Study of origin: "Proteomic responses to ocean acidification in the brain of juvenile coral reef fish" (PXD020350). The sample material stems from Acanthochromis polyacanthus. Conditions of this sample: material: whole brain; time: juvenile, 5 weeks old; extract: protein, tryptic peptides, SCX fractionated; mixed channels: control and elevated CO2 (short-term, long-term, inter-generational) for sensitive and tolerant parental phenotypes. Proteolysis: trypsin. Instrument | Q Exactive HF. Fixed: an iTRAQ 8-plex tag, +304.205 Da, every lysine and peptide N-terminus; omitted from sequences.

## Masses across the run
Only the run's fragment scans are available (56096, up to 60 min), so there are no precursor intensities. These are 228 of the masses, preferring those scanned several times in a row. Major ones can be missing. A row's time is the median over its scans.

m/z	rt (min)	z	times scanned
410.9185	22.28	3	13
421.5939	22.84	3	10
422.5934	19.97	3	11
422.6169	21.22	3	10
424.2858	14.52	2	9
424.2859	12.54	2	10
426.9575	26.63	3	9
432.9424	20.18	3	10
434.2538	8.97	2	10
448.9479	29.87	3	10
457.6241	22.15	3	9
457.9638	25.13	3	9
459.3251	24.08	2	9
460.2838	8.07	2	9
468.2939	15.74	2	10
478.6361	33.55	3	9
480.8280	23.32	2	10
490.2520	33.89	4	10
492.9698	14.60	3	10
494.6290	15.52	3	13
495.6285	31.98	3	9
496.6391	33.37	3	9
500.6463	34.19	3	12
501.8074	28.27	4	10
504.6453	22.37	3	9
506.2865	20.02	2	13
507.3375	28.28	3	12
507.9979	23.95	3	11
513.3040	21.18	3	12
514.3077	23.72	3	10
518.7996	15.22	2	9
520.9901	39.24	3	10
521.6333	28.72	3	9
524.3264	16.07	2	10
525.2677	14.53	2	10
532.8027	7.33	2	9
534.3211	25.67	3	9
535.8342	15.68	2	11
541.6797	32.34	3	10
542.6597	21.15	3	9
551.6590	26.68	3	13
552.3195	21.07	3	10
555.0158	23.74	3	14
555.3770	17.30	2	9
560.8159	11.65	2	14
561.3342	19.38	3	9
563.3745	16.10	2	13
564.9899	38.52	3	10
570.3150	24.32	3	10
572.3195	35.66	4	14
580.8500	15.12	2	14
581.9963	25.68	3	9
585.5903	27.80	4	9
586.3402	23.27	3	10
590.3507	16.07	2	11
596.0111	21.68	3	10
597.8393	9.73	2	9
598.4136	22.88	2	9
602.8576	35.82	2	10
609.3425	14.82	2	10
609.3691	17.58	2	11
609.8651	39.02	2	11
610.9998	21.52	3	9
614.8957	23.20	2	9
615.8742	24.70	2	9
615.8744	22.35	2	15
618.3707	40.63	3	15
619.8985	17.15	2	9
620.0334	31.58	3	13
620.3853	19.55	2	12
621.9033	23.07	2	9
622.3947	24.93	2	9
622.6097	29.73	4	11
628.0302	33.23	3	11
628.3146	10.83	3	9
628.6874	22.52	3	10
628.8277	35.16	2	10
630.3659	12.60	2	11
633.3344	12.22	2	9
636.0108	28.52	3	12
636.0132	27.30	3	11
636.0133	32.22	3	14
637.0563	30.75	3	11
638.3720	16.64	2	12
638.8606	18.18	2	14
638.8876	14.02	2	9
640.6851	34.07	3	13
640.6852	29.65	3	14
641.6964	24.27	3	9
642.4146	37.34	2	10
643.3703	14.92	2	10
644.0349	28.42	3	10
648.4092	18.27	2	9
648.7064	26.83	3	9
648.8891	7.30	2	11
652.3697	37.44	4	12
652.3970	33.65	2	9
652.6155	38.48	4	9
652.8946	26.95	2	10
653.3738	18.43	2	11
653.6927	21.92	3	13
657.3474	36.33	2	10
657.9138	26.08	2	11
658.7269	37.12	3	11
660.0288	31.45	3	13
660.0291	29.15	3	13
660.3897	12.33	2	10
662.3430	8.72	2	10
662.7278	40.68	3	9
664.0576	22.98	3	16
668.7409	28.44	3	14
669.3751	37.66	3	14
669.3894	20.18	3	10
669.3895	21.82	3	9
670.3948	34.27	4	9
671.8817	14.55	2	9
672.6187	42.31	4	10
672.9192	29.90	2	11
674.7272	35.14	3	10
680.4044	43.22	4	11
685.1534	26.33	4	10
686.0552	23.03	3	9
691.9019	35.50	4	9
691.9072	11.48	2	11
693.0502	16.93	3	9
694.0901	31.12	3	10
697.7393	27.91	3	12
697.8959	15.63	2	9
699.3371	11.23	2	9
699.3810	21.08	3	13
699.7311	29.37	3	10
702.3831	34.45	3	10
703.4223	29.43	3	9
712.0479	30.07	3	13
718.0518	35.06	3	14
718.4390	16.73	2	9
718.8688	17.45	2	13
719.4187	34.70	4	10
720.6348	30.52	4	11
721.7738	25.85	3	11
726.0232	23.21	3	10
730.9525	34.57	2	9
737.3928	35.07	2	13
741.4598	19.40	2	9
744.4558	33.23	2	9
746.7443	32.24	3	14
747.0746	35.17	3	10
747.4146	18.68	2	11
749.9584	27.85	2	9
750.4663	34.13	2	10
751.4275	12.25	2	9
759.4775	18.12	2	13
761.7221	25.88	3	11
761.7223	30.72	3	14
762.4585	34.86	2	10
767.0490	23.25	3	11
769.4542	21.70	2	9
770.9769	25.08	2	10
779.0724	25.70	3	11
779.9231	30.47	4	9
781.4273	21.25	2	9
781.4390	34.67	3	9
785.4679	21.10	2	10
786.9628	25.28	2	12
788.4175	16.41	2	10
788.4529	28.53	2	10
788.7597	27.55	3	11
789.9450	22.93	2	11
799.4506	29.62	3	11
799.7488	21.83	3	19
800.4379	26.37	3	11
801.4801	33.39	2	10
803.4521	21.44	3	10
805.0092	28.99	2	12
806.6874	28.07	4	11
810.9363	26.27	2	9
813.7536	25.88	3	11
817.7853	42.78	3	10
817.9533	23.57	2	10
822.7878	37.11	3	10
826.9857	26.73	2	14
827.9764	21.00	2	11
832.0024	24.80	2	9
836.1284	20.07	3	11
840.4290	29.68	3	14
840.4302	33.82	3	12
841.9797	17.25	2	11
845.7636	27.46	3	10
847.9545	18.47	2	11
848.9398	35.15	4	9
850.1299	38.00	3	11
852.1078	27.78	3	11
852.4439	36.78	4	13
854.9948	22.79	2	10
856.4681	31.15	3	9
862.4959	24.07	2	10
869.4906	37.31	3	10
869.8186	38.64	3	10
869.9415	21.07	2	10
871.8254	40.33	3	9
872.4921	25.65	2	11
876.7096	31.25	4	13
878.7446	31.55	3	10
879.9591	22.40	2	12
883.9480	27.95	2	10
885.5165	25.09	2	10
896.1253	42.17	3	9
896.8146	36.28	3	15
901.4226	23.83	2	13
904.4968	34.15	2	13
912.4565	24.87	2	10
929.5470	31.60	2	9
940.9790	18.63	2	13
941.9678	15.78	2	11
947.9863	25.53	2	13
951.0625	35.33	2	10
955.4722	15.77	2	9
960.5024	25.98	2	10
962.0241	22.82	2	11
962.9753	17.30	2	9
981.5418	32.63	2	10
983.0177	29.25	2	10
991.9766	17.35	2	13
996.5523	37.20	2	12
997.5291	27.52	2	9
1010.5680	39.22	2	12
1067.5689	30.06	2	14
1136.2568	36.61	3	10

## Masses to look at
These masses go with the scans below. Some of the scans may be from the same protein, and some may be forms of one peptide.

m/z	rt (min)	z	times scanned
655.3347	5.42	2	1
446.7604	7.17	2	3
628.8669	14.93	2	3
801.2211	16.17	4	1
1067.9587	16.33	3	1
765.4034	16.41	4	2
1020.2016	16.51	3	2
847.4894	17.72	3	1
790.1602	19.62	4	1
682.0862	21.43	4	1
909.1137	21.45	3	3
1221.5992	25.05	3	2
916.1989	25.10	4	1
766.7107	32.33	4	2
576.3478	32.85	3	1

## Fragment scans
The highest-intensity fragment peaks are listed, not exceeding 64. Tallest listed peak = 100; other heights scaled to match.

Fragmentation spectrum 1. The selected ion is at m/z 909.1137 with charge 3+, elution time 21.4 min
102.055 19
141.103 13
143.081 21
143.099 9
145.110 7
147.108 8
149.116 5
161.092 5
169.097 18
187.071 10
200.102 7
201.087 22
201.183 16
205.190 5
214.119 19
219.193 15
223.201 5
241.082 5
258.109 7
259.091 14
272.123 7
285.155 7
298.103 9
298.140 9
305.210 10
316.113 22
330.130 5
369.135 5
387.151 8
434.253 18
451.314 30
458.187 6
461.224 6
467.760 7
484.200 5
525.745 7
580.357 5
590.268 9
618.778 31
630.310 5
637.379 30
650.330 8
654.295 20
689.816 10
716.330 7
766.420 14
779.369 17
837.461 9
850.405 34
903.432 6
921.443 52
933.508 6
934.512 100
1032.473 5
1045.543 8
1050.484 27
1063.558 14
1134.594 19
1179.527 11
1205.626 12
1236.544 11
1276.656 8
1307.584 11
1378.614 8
Top hit: ESEEAAEEGAAAAAAEPAEGEK
Estimated confidence: 99%
From: Myristoylated alanine-rich C-kinase substrate (A0A3Q1EGV6)
Identified fragments: 934.512: y6 | 921.443: b6 | 850.405: b5 | 451.314: y1 | 637.379: y3 | 1050.484: b7 | 201.087: int EA | 316.113: int EEG | 143.081: int AA | 102.055: immonium E | 1134.594: y8 | 214.119: int AAA | 434.253: b1 | 169.097: int PA | 779.369: b4 | 766.420: y4 | 1063.558: y7 | 259.091: int EE | 141.103: int PA-CO | 1205.626: y9 | 1179.527: b8 | 1236.544: b9 | 1307.584: b10 | 187.071: int EG | 305.210: intact tag | 298.103: int EEG-H2O | 298.140: int AEP | 837.461: y5 | 387.151: int AEEG | 1276.656: y10 | 1045.543: y7-H2O | 1378.614: b11 | 650.330: b3 | 272.123: int EAA | 467.760: y6^2 | 285.155: int AAAA | 258.109: int EGA | 200.102: int GAA | 903.432: precursor-NH3^3 | 1032.473: b7-H2O | 330.130: int EEA | 484.200: int PAEGE | 580.357: y2 | 241.082: int EE-H2O

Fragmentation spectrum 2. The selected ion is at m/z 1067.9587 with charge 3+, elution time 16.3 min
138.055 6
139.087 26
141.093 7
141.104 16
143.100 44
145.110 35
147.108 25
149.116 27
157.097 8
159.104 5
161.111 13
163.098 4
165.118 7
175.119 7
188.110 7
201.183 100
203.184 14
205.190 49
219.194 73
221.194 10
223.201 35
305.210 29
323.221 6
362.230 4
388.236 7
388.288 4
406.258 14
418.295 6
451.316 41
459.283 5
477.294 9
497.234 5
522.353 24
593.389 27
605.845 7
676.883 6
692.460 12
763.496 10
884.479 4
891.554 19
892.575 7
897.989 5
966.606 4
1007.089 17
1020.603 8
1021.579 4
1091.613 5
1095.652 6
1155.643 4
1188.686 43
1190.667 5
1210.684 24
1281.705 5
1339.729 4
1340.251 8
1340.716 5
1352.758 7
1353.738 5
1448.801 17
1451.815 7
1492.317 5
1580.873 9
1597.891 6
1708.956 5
Top hit: TAGKEDAAVEKPAEGAAVAAK with an M+1 precursor
Estimated confidence: 99%
From: Myristoylated alanine-rich C-kinase substrate (A0A3Q1EGV6)
Identified fragments: 1188.686: y10 | 451.316: y1 | 305.210: intact tag | 593.389: y3 | 1210.684: b6 | 522.353: y2 | 891.554: y7 | 1007.089: b11^2 | 406.258: b1 | 692.460: y4 | 763.496: y5 | 1580.873: b10 | 477.294: b2 | 1020.603: y8 | 1340.251: b19^2 | 1352.758: b8 | 605.845: b6^2 | 1451.815: b9 | 1095.652: b5 | 676.883: b8^2 | 497.234: int PAEGAA | 1281.705: b7 | 459.283: b2-H2O | 966.606: b4 | 1155.643: b14^2

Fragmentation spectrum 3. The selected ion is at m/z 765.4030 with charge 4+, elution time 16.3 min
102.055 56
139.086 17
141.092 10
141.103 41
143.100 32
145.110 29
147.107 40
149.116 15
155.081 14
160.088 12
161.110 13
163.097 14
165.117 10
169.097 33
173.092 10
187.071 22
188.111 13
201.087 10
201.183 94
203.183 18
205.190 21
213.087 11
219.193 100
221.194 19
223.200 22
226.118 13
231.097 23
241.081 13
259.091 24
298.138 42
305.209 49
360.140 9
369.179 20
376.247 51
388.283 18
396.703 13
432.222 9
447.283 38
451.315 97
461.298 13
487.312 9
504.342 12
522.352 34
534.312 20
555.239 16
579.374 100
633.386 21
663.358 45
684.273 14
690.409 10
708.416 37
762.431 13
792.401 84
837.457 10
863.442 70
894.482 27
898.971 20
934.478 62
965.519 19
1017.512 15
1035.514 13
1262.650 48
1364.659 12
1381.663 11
Top hit: AASEEAATEEAKPAEAGEEGAK
Estimated confidence: 99%
From: Myristoylated alanine-rich C-kinase substrate (A0A3Q1EGV6)
Identified fragments: 579.374: y3 | 451.315: y1 | 792.401: b5 | 863.442: b6 | 934.478: b7 | 102.055: immonium E | 376.247: b1 | 305.209: intact tag | 1262.650: y10 | 663.358: b4 | 298.138: int PAE | 141.103: int PA-CO | 447.283: b2 | 708.416: y4 | 522.352: y2 | 169.097: int PA | 894.482: y6 | 259.091: int EE | 231.097: int TE | 187.071: int GE | 633.386: int EAK | 534.312: b3 | 898.971: b12^2 | 965.519: y7 | 555.239: int PAEAGE | 1017.512: b8-H2O | 155.081: int AT-H2O | 762.431: int EEAK | 241.081: int EE-H2O | 1035.514: b8 | 1364.659: b11 | 504.342: y2-H2O | 213.087: int TE-H2O | 201.087: int EA | 173.092: int AT | 690.409: y4-H2O | 837.457: y5 | 360.140: int TEE

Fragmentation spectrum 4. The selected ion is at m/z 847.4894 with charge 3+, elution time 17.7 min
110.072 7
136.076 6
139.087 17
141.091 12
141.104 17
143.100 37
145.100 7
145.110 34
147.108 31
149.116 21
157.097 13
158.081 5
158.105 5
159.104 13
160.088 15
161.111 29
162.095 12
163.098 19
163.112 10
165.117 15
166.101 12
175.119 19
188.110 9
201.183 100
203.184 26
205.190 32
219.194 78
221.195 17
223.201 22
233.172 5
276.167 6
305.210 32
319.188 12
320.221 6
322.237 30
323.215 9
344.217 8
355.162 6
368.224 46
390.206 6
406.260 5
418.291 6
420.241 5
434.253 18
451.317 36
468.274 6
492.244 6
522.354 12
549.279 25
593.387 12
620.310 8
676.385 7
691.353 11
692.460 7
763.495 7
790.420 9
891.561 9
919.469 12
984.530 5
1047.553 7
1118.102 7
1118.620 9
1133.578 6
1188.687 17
Top hit: EDAAVEKPAEGAAVAAK with an M+1 precursor
Estimated confidence: 99%
From: Myristoylated alanine-rich C-kinase substrate (A0A3Q1EGV6)
Identified fragments: 451.317: y1 | 305.210: intact tag | 549.279: b2 | 434.253: b1 | 1188.687: y10 | 522.354: y2 | 593.387: y3 | 919.469: b6 | 691.353: b4 | 891.561: y7 | 790.420: b5 | 620.310: b3 | 676.385: b7^2 | 763.495: y5 | 692.460: y4 | 406.260: a1

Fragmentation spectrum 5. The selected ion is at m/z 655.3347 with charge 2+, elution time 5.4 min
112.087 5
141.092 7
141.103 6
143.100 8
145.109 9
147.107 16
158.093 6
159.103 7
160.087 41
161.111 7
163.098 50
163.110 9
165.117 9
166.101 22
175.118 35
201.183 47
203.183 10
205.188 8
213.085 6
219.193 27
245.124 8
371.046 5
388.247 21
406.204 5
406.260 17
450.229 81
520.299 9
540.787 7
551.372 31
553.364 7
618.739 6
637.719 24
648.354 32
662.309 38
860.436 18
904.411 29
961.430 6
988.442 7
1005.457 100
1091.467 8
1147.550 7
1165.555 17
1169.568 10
Top hit: TNQPDTSSR
Estimated confidence: 99%
From: Sulfhydryl oxidase (A0A3Q1EQA7)
Identified fragments: 450.229: y4 | 662.309: y6 | 175.118: y1 | 648.354: b3 | 904.411: y8 | 860.436: b5 | 406.260: b1 | 520.299: b2 | 245.124: y2-NH3 | 158.093: y1-NH3 | 112.087: immonium R-NH3

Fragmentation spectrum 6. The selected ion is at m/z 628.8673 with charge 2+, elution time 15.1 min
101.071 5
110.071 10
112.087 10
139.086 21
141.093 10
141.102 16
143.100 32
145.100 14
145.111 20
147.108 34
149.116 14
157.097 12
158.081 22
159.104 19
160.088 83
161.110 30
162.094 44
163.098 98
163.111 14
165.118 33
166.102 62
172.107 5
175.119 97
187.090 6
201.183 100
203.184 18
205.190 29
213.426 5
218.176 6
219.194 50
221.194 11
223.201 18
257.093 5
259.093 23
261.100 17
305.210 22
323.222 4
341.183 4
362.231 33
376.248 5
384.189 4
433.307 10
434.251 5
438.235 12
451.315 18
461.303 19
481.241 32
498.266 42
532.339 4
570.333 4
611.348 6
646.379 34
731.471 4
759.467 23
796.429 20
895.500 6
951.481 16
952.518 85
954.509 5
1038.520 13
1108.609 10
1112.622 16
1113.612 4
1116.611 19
Top hit: GVANIPPER
Estimated confidence: 99%
From: Coiled-coil-helix-coiled-coil-helix domain containing 6a (A0A3Q1EPM9)
Identified fragments: 175.119: y1 | 498.266: y4 | 646.379: b4 | 362.231: b1 | 481.241: y4-NH3 | 759.467: b5 | 305.210: intact tag | 796.429: y7 | 461.303: b2 | 112.087: immonium R-NH3 | 433.307: a2 | 611.348: y5 | 895.500: y8 | 532.339: b3 | 731.471: a5 | 384.189: y3-NH3

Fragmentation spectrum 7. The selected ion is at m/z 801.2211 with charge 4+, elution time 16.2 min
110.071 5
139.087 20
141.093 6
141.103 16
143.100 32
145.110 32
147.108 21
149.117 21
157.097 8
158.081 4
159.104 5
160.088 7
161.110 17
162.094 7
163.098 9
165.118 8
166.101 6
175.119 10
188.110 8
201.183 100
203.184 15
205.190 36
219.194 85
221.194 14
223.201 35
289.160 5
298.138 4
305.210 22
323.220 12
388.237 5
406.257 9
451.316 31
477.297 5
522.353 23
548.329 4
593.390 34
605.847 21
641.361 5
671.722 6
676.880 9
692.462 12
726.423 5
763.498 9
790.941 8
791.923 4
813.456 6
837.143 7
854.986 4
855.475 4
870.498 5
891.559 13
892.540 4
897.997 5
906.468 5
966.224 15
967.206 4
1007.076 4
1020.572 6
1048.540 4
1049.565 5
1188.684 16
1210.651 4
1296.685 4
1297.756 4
Top hit: TAGKEDAAVEKPAEGAAVAAK with an M+1 precursor
Estimated confidence: 99%
From: Myristoylated alanine-rich C-kinase substrate (A0A3Q1EGV6)
Identified fragments: 593.390: y3 | 451.316: y1 | 522.353: y2 | 305.210: intact tag | 605.847: b6^2 | 1188.684: y10 | 891.559: y7 | 692.462: y4 | 406.257: b1 | 763.498: y5 | 676.880: b8^2 | 790.941: b10^2 | 837.143: b17^3 | 671.722: b11^3 | 813.456: b16^3 | 477.297: b2 | 726.423: b9^2 | 641.361: b7^2 | 1007.076: b11^2 | 298.138: int PAE | 548.329: b5^2

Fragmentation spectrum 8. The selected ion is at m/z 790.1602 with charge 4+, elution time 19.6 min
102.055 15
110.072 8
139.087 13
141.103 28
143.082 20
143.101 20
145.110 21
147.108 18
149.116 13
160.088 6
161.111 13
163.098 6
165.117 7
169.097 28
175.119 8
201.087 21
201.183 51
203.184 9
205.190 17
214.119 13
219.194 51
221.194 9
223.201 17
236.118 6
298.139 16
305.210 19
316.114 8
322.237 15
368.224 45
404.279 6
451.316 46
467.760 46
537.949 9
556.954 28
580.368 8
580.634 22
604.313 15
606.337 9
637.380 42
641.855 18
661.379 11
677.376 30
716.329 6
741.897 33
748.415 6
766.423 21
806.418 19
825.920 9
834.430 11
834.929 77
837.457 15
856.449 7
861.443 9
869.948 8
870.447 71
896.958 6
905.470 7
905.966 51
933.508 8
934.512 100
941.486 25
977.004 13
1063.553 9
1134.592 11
Relative to scan 1, this peptide measures about 432.29 Da heavier. Recurring here: that scan's y1, y3, y4, y5, y6, y6^2, y7 and y8.
Top hit: KESEEAAEEGAAAAAAEPAEGEK
Estimated confidence: 99%
From: Myristoylated alanine-rich C-kinase substrate (A0A3Q1EGV6)
Identified fragments: 934.512: y6 | 834.929: b10^2 | 870.447: b11^2 | 905.966: b12^2 | 467.760: y6^2 | 451.316: y1 | 637.380: y3 | 741.897: b8^2 | 677.376: b7^2 | 169.097: int PA | 141.103: int PA-CO | 941.486: b13^2 | 766.423: y4 | 201.087: int EA | 143.082: int AA | 305.210: intact tag | 806.418: b9^2 | 641.855: b6^2 | 298.139: int AEP | 837.457: y5 | 102.055: immonium E | 977.004: b14^2 | 214.119: int AAA | 1134.592: y8 | 1063.553: y7 | 861.443: b11-H2O^2 | 606.337: b5^2 | 825.920: b10-H2O^2 | 316.114: int EEG | 896.958: b12-H2O^2 | 748.415: y4-H2O

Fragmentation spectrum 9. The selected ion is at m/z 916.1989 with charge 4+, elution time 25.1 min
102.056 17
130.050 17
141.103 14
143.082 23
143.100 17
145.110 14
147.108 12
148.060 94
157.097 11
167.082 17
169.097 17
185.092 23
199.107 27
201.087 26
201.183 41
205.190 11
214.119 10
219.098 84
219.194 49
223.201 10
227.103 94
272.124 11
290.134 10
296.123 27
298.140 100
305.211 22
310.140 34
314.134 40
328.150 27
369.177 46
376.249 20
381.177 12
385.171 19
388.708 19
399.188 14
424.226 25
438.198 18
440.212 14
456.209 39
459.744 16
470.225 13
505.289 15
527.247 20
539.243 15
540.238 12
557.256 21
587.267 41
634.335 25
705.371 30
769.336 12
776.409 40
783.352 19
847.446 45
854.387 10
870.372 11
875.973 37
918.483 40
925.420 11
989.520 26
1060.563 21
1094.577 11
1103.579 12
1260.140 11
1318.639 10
Top hit: AEEAAAAAAEEKPAEASPSEPETAASPEAAAE
Estimated confidence: 99%
From: Myristoylated alanine-rich C-kinase substrate (A0A3Q1EGV6)
Identified fragments: 298.140: int PAE | 148.060: y1 | 219.098: y2 | 369.177: int PAEA | 847.446: b6 | 587.267: y6 | 776.409: b5 | 314.134: int PSE | 918.483: b7 | 456.209: int PAEAS | 875.973: b12^2 | 310.140: int PET-H2O | 705.371: b4 | 296.123: int PSE-H2O | 328.150: int PET | 201.087: y2-H2O | 989.520: b8 | 634.335: b3 | 305.211: intact tag | 1060.563: b9 | 557.256: int PETAAS | 376.249: b1 | 385.171: int EASP | 130.050: y1-H2O | 102.056: immonium E | 505.289: b2 | 440.212: int PEAAA | 399.188: int PETA | 470.225: int PETAA | 1103.579: b17^2 | 1260.140: b20^2 | 1094.577: b17-H2O^2 | 272.124: y3-H2O | 1318.639: b11 | 290.134: y3 | 214.119: int AAA

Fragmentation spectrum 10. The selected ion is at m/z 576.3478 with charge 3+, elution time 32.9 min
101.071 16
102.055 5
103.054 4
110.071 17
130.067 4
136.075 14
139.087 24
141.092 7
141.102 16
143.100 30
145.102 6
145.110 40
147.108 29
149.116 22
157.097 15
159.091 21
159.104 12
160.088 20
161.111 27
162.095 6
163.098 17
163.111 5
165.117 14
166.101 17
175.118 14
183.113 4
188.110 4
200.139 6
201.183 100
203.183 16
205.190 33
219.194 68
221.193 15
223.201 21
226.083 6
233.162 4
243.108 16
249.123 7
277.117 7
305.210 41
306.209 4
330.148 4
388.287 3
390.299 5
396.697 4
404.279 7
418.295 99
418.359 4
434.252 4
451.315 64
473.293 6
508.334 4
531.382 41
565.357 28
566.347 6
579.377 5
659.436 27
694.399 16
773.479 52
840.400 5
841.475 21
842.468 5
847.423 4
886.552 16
Top hit: LIQNIFENK
Estimated confidence: 99%
From: Exocyst complex component 5 (A0A3Q1FW22)
Identified fragments: 418.295: b1 | 451.315: y1 | 773.479: b4 | 531.382: b2 | 305.210: intact tag | 565.357: y2 | 659.436: b3 | 841.475: y4 | 101.071: immonium Q | 694.399: y3 | 886.552: b5 | 102.055: immonium E | 390.299: a1

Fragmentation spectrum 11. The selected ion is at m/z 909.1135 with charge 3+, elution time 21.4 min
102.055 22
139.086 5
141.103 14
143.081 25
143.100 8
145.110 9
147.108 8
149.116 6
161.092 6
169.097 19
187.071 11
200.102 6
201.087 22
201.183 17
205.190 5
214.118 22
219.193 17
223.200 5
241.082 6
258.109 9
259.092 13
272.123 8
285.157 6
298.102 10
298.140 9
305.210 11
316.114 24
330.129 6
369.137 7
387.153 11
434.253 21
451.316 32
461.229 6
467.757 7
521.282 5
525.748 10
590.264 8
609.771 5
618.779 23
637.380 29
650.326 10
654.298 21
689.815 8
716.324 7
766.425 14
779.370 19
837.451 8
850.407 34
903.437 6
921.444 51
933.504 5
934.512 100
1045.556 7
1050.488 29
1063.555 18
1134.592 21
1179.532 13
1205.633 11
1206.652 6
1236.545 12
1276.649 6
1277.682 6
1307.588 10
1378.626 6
The same precursor as scan 1 and at about the same time. Recurring here: scan 1's y3, y4, y5, y6, y6^2, y7, y8 and y9.
Top hit: ESEEAAEEGAAAAAAEPAEGEK
Estimated confidence: 99%
From: Myristoylated alanine-rich C-kinase substrate (A0A3Q1EGV6)
Identified fragments: 934.512: y6 | 921.444: b6 | 850.407: b5 | 451.316: y1 | 637.380: y3 | 1050.488: b7 | 143.081: int AA | 316.114: int EEG | 102.055: immonium E | 201.087: int EA | 214.118: int AAA | 434.253: b1 | 1134.592: y8 | 779.370: b4 | 169.097: int PA | 1063.555: y7 | 766.425: y4 | 141.103: int PA-CO | 259.092: int EE | 1179.532: b8 | 1236.545: b9 | 187.071: int EG | 305.210: intact tag | 387.153: int AEEG | 1205.633: y9 | 650.326: b3 | 1307.588: b10 | 298.102: int EEG-H2O | 298.140: int AEP | 258.109: int EGA | 272.123: int EAA | 837.451: y5 | 467.757: y6^2 | 330.129: int EEA | 241.082: int EE-H2O | 903.437: precursor-NH3^3 | 200.102: int GAA | 1378.626: b11 | 285.157: int AAAA | 521.282: b2

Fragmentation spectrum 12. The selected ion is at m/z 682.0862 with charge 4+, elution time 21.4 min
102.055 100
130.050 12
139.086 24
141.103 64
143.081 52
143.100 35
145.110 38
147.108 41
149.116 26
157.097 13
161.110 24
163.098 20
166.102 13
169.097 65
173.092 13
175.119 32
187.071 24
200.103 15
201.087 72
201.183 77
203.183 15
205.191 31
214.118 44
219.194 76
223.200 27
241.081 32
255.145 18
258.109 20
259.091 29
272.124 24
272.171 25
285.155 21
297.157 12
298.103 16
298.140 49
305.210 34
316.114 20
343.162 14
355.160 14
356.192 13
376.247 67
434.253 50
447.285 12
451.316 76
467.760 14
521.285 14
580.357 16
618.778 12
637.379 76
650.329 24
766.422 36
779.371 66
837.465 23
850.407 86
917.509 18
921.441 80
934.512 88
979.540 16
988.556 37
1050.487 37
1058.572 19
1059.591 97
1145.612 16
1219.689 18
The same neutral mass as scan 11, in a different charge state and at about the same time. Shared peaks include scan 11's b6, b7, y1, y3, y4, y5, y6 and y6^2.
Top hit: ESEEAAEEGAAAAAAEPAEGEK
Estimated confidence: 99%
From: Myristoylated alanine-rich C-kinase substrate (A0A3Q1EGV6)
Identified fragments: 102.055: immonium E | 934.512: y6 | 850.407: b5 | 921.441: b6 | 637.379: y3 | 451.316: y1 | 779.371: b4 | 434.253: b1 | 298.140: int AEP | 214.118: int AAA | 1050.487: b7 | 766.422: y4 | 305.210: intact tag | 650.329: b3 | 272.124: int EAA | 837.465: y5 | 285.155: int AAAA | 258.109: int EGA | 316.114: int EEG | 298.103: int EEG-H2O | 580.357: y2 | 200.103: int GAA | 521.285: b2 | 355.160: int PAEG | 467.760: y6^2 | 343.162: int AAAE

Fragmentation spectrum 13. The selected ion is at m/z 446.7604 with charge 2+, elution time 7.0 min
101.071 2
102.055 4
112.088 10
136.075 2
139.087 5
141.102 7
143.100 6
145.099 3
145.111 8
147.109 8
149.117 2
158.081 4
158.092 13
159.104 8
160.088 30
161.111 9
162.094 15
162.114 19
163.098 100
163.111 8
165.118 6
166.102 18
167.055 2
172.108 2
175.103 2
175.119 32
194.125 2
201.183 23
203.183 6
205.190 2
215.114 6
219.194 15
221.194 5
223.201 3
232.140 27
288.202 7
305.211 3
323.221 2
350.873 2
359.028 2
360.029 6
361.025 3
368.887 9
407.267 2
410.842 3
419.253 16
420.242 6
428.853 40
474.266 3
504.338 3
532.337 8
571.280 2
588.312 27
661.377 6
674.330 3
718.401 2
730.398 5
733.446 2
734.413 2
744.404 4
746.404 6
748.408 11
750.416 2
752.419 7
Top hit: unidentified

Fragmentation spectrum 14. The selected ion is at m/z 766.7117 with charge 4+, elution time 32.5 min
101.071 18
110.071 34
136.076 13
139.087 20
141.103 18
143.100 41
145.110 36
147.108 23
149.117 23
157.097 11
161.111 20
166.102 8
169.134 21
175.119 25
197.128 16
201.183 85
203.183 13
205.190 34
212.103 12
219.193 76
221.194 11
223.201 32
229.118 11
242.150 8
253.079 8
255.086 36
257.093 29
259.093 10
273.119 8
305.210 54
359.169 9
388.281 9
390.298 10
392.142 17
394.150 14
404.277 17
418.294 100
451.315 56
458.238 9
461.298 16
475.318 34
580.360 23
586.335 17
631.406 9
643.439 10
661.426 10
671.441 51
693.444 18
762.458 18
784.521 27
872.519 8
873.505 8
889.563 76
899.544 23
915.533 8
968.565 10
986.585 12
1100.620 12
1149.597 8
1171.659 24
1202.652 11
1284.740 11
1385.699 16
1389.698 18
Top hit: no confident match
A peptide near this m/z would explain some peaks: IGPVLDSNALQTEVKPVLEK (4+), giving 451.315: y1 | 475.318: b2 | 580.360: y2 | 671.441: b4 | 693.444: y3 | 784.521: b5 | 889.563: y5 | 986.585: b7 | 1100.620: b8 | 1171.659: b9 | 1284.740: b10

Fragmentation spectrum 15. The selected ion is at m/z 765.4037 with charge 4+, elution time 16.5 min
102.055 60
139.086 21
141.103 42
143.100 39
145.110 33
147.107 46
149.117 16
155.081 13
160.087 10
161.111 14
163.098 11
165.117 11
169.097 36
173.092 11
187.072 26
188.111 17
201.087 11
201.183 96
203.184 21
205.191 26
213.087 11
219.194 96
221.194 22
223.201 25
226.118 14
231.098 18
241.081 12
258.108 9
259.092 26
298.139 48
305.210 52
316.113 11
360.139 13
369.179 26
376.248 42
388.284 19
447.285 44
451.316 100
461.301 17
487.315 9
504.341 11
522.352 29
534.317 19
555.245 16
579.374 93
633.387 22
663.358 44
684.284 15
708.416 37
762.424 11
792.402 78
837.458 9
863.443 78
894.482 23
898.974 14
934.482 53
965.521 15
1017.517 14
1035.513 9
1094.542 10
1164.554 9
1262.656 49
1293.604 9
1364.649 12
Same precursor as scan 3 and at about the same time. The peaks in common include scan 3's y1, y2, y3, y4, y5, y6, y7 and y10.
Top hit: AASEEAATEEAKPAEAGEEGAK
Estimated confidence: 99%
From: Myristoylated alanine-rich C-kinase substrate (A0A3Q1EGV6)
Identified fragments: 451.316: y1 | 579.374: y3 | 792.402: b5 | 863.443: b6 | 102.055: immonium E | 934.482: b7 | 305.210: intact tag | 1262.656: y10 | 298.139: int PAE | 663.358: b4 | 447.285: b2 | 141.103: int PA-CO | 376.248: b1 | 708.416: y4 | 169.097: int PA | 522.352: y2 | 187.072: int GE | 259.092: int EE | 894.482: y6 | 633.387: int EAK | 534.317: b3 | 231.098: int TE | 965.521: y7 | 898.974: b12^2 | 1017.517: b8-H2O | 155.081: int AT-H2O | 360.139: int TEE | 241.081: int EE-H2O | 1364.649: b11 | 173.092: int AT | 762.424: int EEAK | 504.341: y2-H2O | 201.087: int EA | 213.087: int TE-H2O | 316.113: int GEE | 1293.604: b10 | 1035.513: b8 | 837.458: y5 | 1164.554: b9 | 258.108: int EAG

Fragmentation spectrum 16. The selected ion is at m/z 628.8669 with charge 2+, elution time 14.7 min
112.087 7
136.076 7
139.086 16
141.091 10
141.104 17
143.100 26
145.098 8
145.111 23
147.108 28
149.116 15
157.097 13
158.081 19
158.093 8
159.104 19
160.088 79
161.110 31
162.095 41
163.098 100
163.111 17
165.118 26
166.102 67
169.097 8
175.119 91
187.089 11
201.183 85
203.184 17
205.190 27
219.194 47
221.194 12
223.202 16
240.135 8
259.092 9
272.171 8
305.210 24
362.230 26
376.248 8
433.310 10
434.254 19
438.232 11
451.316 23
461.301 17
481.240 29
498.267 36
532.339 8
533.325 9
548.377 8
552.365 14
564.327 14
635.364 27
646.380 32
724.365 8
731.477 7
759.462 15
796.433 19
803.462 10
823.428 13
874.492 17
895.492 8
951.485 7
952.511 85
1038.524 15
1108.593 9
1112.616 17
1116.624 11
The same precursor as scan 6 and at about the same time. The peaks in common include that scan's b2, b3, b4, b5, y1, y4, y7 and y8.
Top hit: GVANIPPER
Estimated confidence: 99%
From: Coiled-coil-helix-coiled-coil-helix domain containing 6a (A0A3Q1EPM9)
Identified fragments: 175.119: y1 | 498.267: y4 | 646.380: b4 | 481.240: y4-NH3 | 362.230: b1 | 305.210: intact tag | 796.433: y7 | 461.301: b2 | 759.462: b5 | 433.310: a2 | 158.093: y1-NH3 | 532.339: b3 | 895.492: y8 | 112.087: immonium R-NH3

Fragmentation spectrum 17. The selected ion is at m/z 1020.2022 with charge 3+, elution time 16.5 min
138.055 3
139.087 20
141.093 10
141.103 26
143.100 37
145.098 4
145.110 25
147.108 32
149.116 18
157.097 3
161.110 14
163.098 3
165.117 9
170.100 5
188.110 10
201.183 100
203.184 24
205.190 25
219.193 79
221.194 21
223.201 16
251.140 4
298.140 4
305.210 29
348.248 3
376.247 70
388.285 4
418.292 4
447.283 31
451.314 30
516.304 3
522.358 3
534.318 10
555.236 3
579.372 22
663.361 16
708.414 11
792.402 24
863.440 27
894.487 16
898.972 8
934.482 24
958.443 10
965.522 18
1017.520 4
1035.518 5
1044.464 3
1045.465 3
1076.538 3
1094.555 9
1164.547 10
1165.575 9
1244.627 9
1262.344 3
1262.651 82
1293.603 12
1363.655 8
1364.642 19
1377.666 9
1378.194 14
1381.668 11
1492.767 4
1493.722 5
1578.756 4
The same neutral mass as scan 15, at another charge and at about the same time. Recurring here: that scan's b12^2, y1, y2, y3, y4, y6, y7 and y10.
Top hit: AASEEAATEEAKPAEAGEEGAK
Estimated confidence: 99%
From: Myristoylated alanine-rich C-kinase substrate (A0A3Q1EGV6)
Identified fragments: 1262.651: y10 | 376.247: b1 | 447.283: b2 | 451.314: y1 | 305.210: intact tag | 863.440: b6 | 934.482: b7 | 792.402: b5 | 579.372: y3 | 1364.642: b11 | 965.522: y7 | 663.361: b4 | 894.487: y6 | 1293.603: b10 | 708.414: y4 | 1164.547: b9 | 534.318: b3 | 1244.627: y10-H2O | 1094.555: y8 | 1165.575: y9 | 898.972: b12^2 | 1035.518: b8 | 298.140: int PAE | 1017.520: b8-H2O | 1076.538: y8-H2O | 555.236: int PAEAGE | 516.304: b3-H2O | 522.358: y2 | 348.248: a1

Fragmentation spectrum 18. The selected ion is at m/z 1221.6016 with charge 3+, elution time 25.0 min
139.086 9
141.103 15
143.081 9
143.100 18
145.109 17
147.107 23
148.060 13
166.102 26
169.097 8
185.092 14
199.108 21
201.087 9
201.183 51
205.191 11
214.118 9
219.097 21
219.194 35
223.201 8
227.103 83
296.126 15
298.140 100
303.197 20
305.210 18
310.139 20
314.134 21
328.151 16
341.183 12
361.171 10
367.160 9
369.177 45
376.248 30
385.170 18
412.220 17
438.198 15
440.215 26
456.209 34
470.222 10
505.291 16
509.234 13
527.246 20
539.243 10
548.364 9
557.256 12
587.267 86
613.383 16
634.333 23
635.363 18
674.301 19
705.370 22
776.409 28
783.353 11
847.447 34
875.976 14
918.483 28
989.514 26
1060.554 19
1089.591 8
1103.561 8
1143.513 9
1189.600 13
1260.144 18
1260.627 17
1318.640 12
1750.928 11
Top hit: AEEAAAAAAEEKPAEASPSEPETAASPEAAAE with an M+1 precursor
Estimated confidence: 99%
From: Myristoylated alanine-rich C-kinase substrate (A0A3Q1EGV6)
Identified fragments: 298.140: int PAE | 587.267: y6 | 369.177: int PAEA | 847.447: b6 | 456.209: int PAEAS | 376.248: b1 | 776.409: b5 | 918.483: b7 | 440.215: int PEAAA | 989.514: b8 | 634.333: b3 | 705.370: b4 | 314.134: int PSE | 219.097: y2 | 310.139: int PET-H2O | 674.301: y7 | 1060.554: b9 | 1260.144: b20^2 | 305.210: intact tag | 385.170: int EASP | 505.291: b2 | 328.151: int PET | 296.126: int PSE-H2O | 875.976: b12^2 | 1189.600: b10 | 148.060: y1 | 557.256: int PETAAS | 1318.640: b11 | 1750.928: b12 | 361.171: y4 | 470.222: int PETAA | 1143.513: y12 | 201.087: y2-H2O | 214.118: int AAA | 1103.561: b17^2

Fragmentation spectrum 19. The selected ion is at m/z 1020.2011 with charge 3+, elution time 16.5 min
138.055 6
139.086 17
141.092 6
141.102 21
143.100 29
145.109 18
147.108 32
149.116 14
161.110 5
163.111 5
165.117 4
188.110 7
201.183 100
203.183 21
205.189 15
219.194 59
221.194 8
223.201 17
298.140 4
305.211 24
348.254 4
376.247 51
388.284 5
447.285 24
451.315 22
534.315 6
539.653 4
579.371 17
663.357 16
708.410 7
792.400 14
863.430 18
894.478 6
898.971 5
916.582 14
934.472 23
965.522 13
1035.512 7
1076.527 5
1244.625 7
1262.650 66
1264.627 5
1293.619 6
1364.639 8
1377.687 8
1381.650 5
The same neutral mass as scan 3, at another charge and at about the same time. Shared peaks include scan 3's b11, b12^2, y1, y3, y4, y6, y7 and y10.
Top hit: AASEEAATEEAKPAEAGEEGAK
Estimated confidence: 99%
From: Myristoylated alanine-rich C-kinase substrate (A0A3Q1EGV6)
Identified fragments: 1262.650: y10 | 376.247: b1 | 447.285: b2 | 305.211: intact tag | 934.472: b7 | 451.315: y1 | 863.430: b6 | 579.371: y3 | 663.357: b4 | 792.400: b5 | 965.522: y7 | 1364.639: b11 | 708.410: y4 | 1035.512: b8 | 1244.625: y10-H2O | 534.315: b3 | 894.478: y6 | 898.971: b12^2 | 298.140: int PAE | 348.254: a1

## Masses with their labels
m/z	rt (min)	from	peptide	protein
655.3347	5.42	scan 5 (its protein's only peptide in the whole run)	TNQPDTSSR	Sulfhydryl oxidase (A0A3Q1EQA7) (rests on one peptide)
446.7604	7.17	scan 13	unassigned	-
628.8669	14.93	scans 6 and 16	GVANIPPER	Coiled-coil-helix-coiled-coil-helix domain containing 6a (A0A3Q1EPM9)
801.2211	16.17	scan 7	TAGKEDAAVEKPAEGAAVAAK with an M+1 precursor	Myristoylated alanine-rich C-kinase substrate (A0A3Q1EGV6)
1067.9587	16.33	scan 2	TAGKEDAAVEKPAEGAAVAAK with an M+1 precursor	Myristoylated alanine-rich C-kinase substrate (A0A3Q1EGV6)
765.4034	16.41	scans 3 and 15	AASEEAATEEAKPAEAGEEGAK	Myristoylated alanine-rich C-kinase substrate (A0A3Q1EGV6)
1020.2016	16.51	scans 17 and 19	AASEEAATEEAKPAEAGEEGAK	Myristoylated alanine-rich C-kinase substrate (A0A3Q1EGV6)
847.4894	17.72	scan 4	EDAAVEKPAEGAAVAAK with an M+1 precursor	Myristoylated alanine-rich C-kinase substrate (A0A3Q1EGV6)
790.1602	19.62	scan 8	KESEEAAEEGAAAAAAEPAEGEK	Myristoylated alanine-rich C-kinase substrate (A0A3Q1EGV6)
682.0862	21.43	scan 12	ESEEAAEEGAAAAAAEPAEGEK	Myristoylated alanine-rich C-kinase substrate (A0A3Q1EGV6)
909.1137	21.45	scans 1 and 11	ESEEAAEEGAAAAAAEPAEGEK	Myristoylated alanine-rich C-kinase substrate (A0A3Q1EGV6)
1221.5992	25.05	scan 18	AEEAAAAAAEEKPAEASPSEPETAASPEAAAE with an M+1 precursor	Myristoylated alanine-rich C-kinase substrate (A0A3Q1EGV6)
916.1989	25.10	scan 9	AEEAAAAAAEEKPAEASPSEPETAASPEAAAE	Myristoylated alanine-rich C-kinase substrate (A0A3Q1EGV6)
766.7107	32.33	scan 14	unassigned	-
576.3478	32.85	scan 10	LIQNIFENK	Exocyst complex component 5 (A0A3Q1FW22)

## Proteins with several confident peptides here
- Scans 1, 2, 3, 4, 7, 8, 9, 11, 12, 15, 17, 18 and 19: 6 peptides of Myristoylated alanine-rich C-kinase substrate (A0A3Q1EGV6). These scans cover residues 8-28, 133-177 and 191-222 of its 222 residues.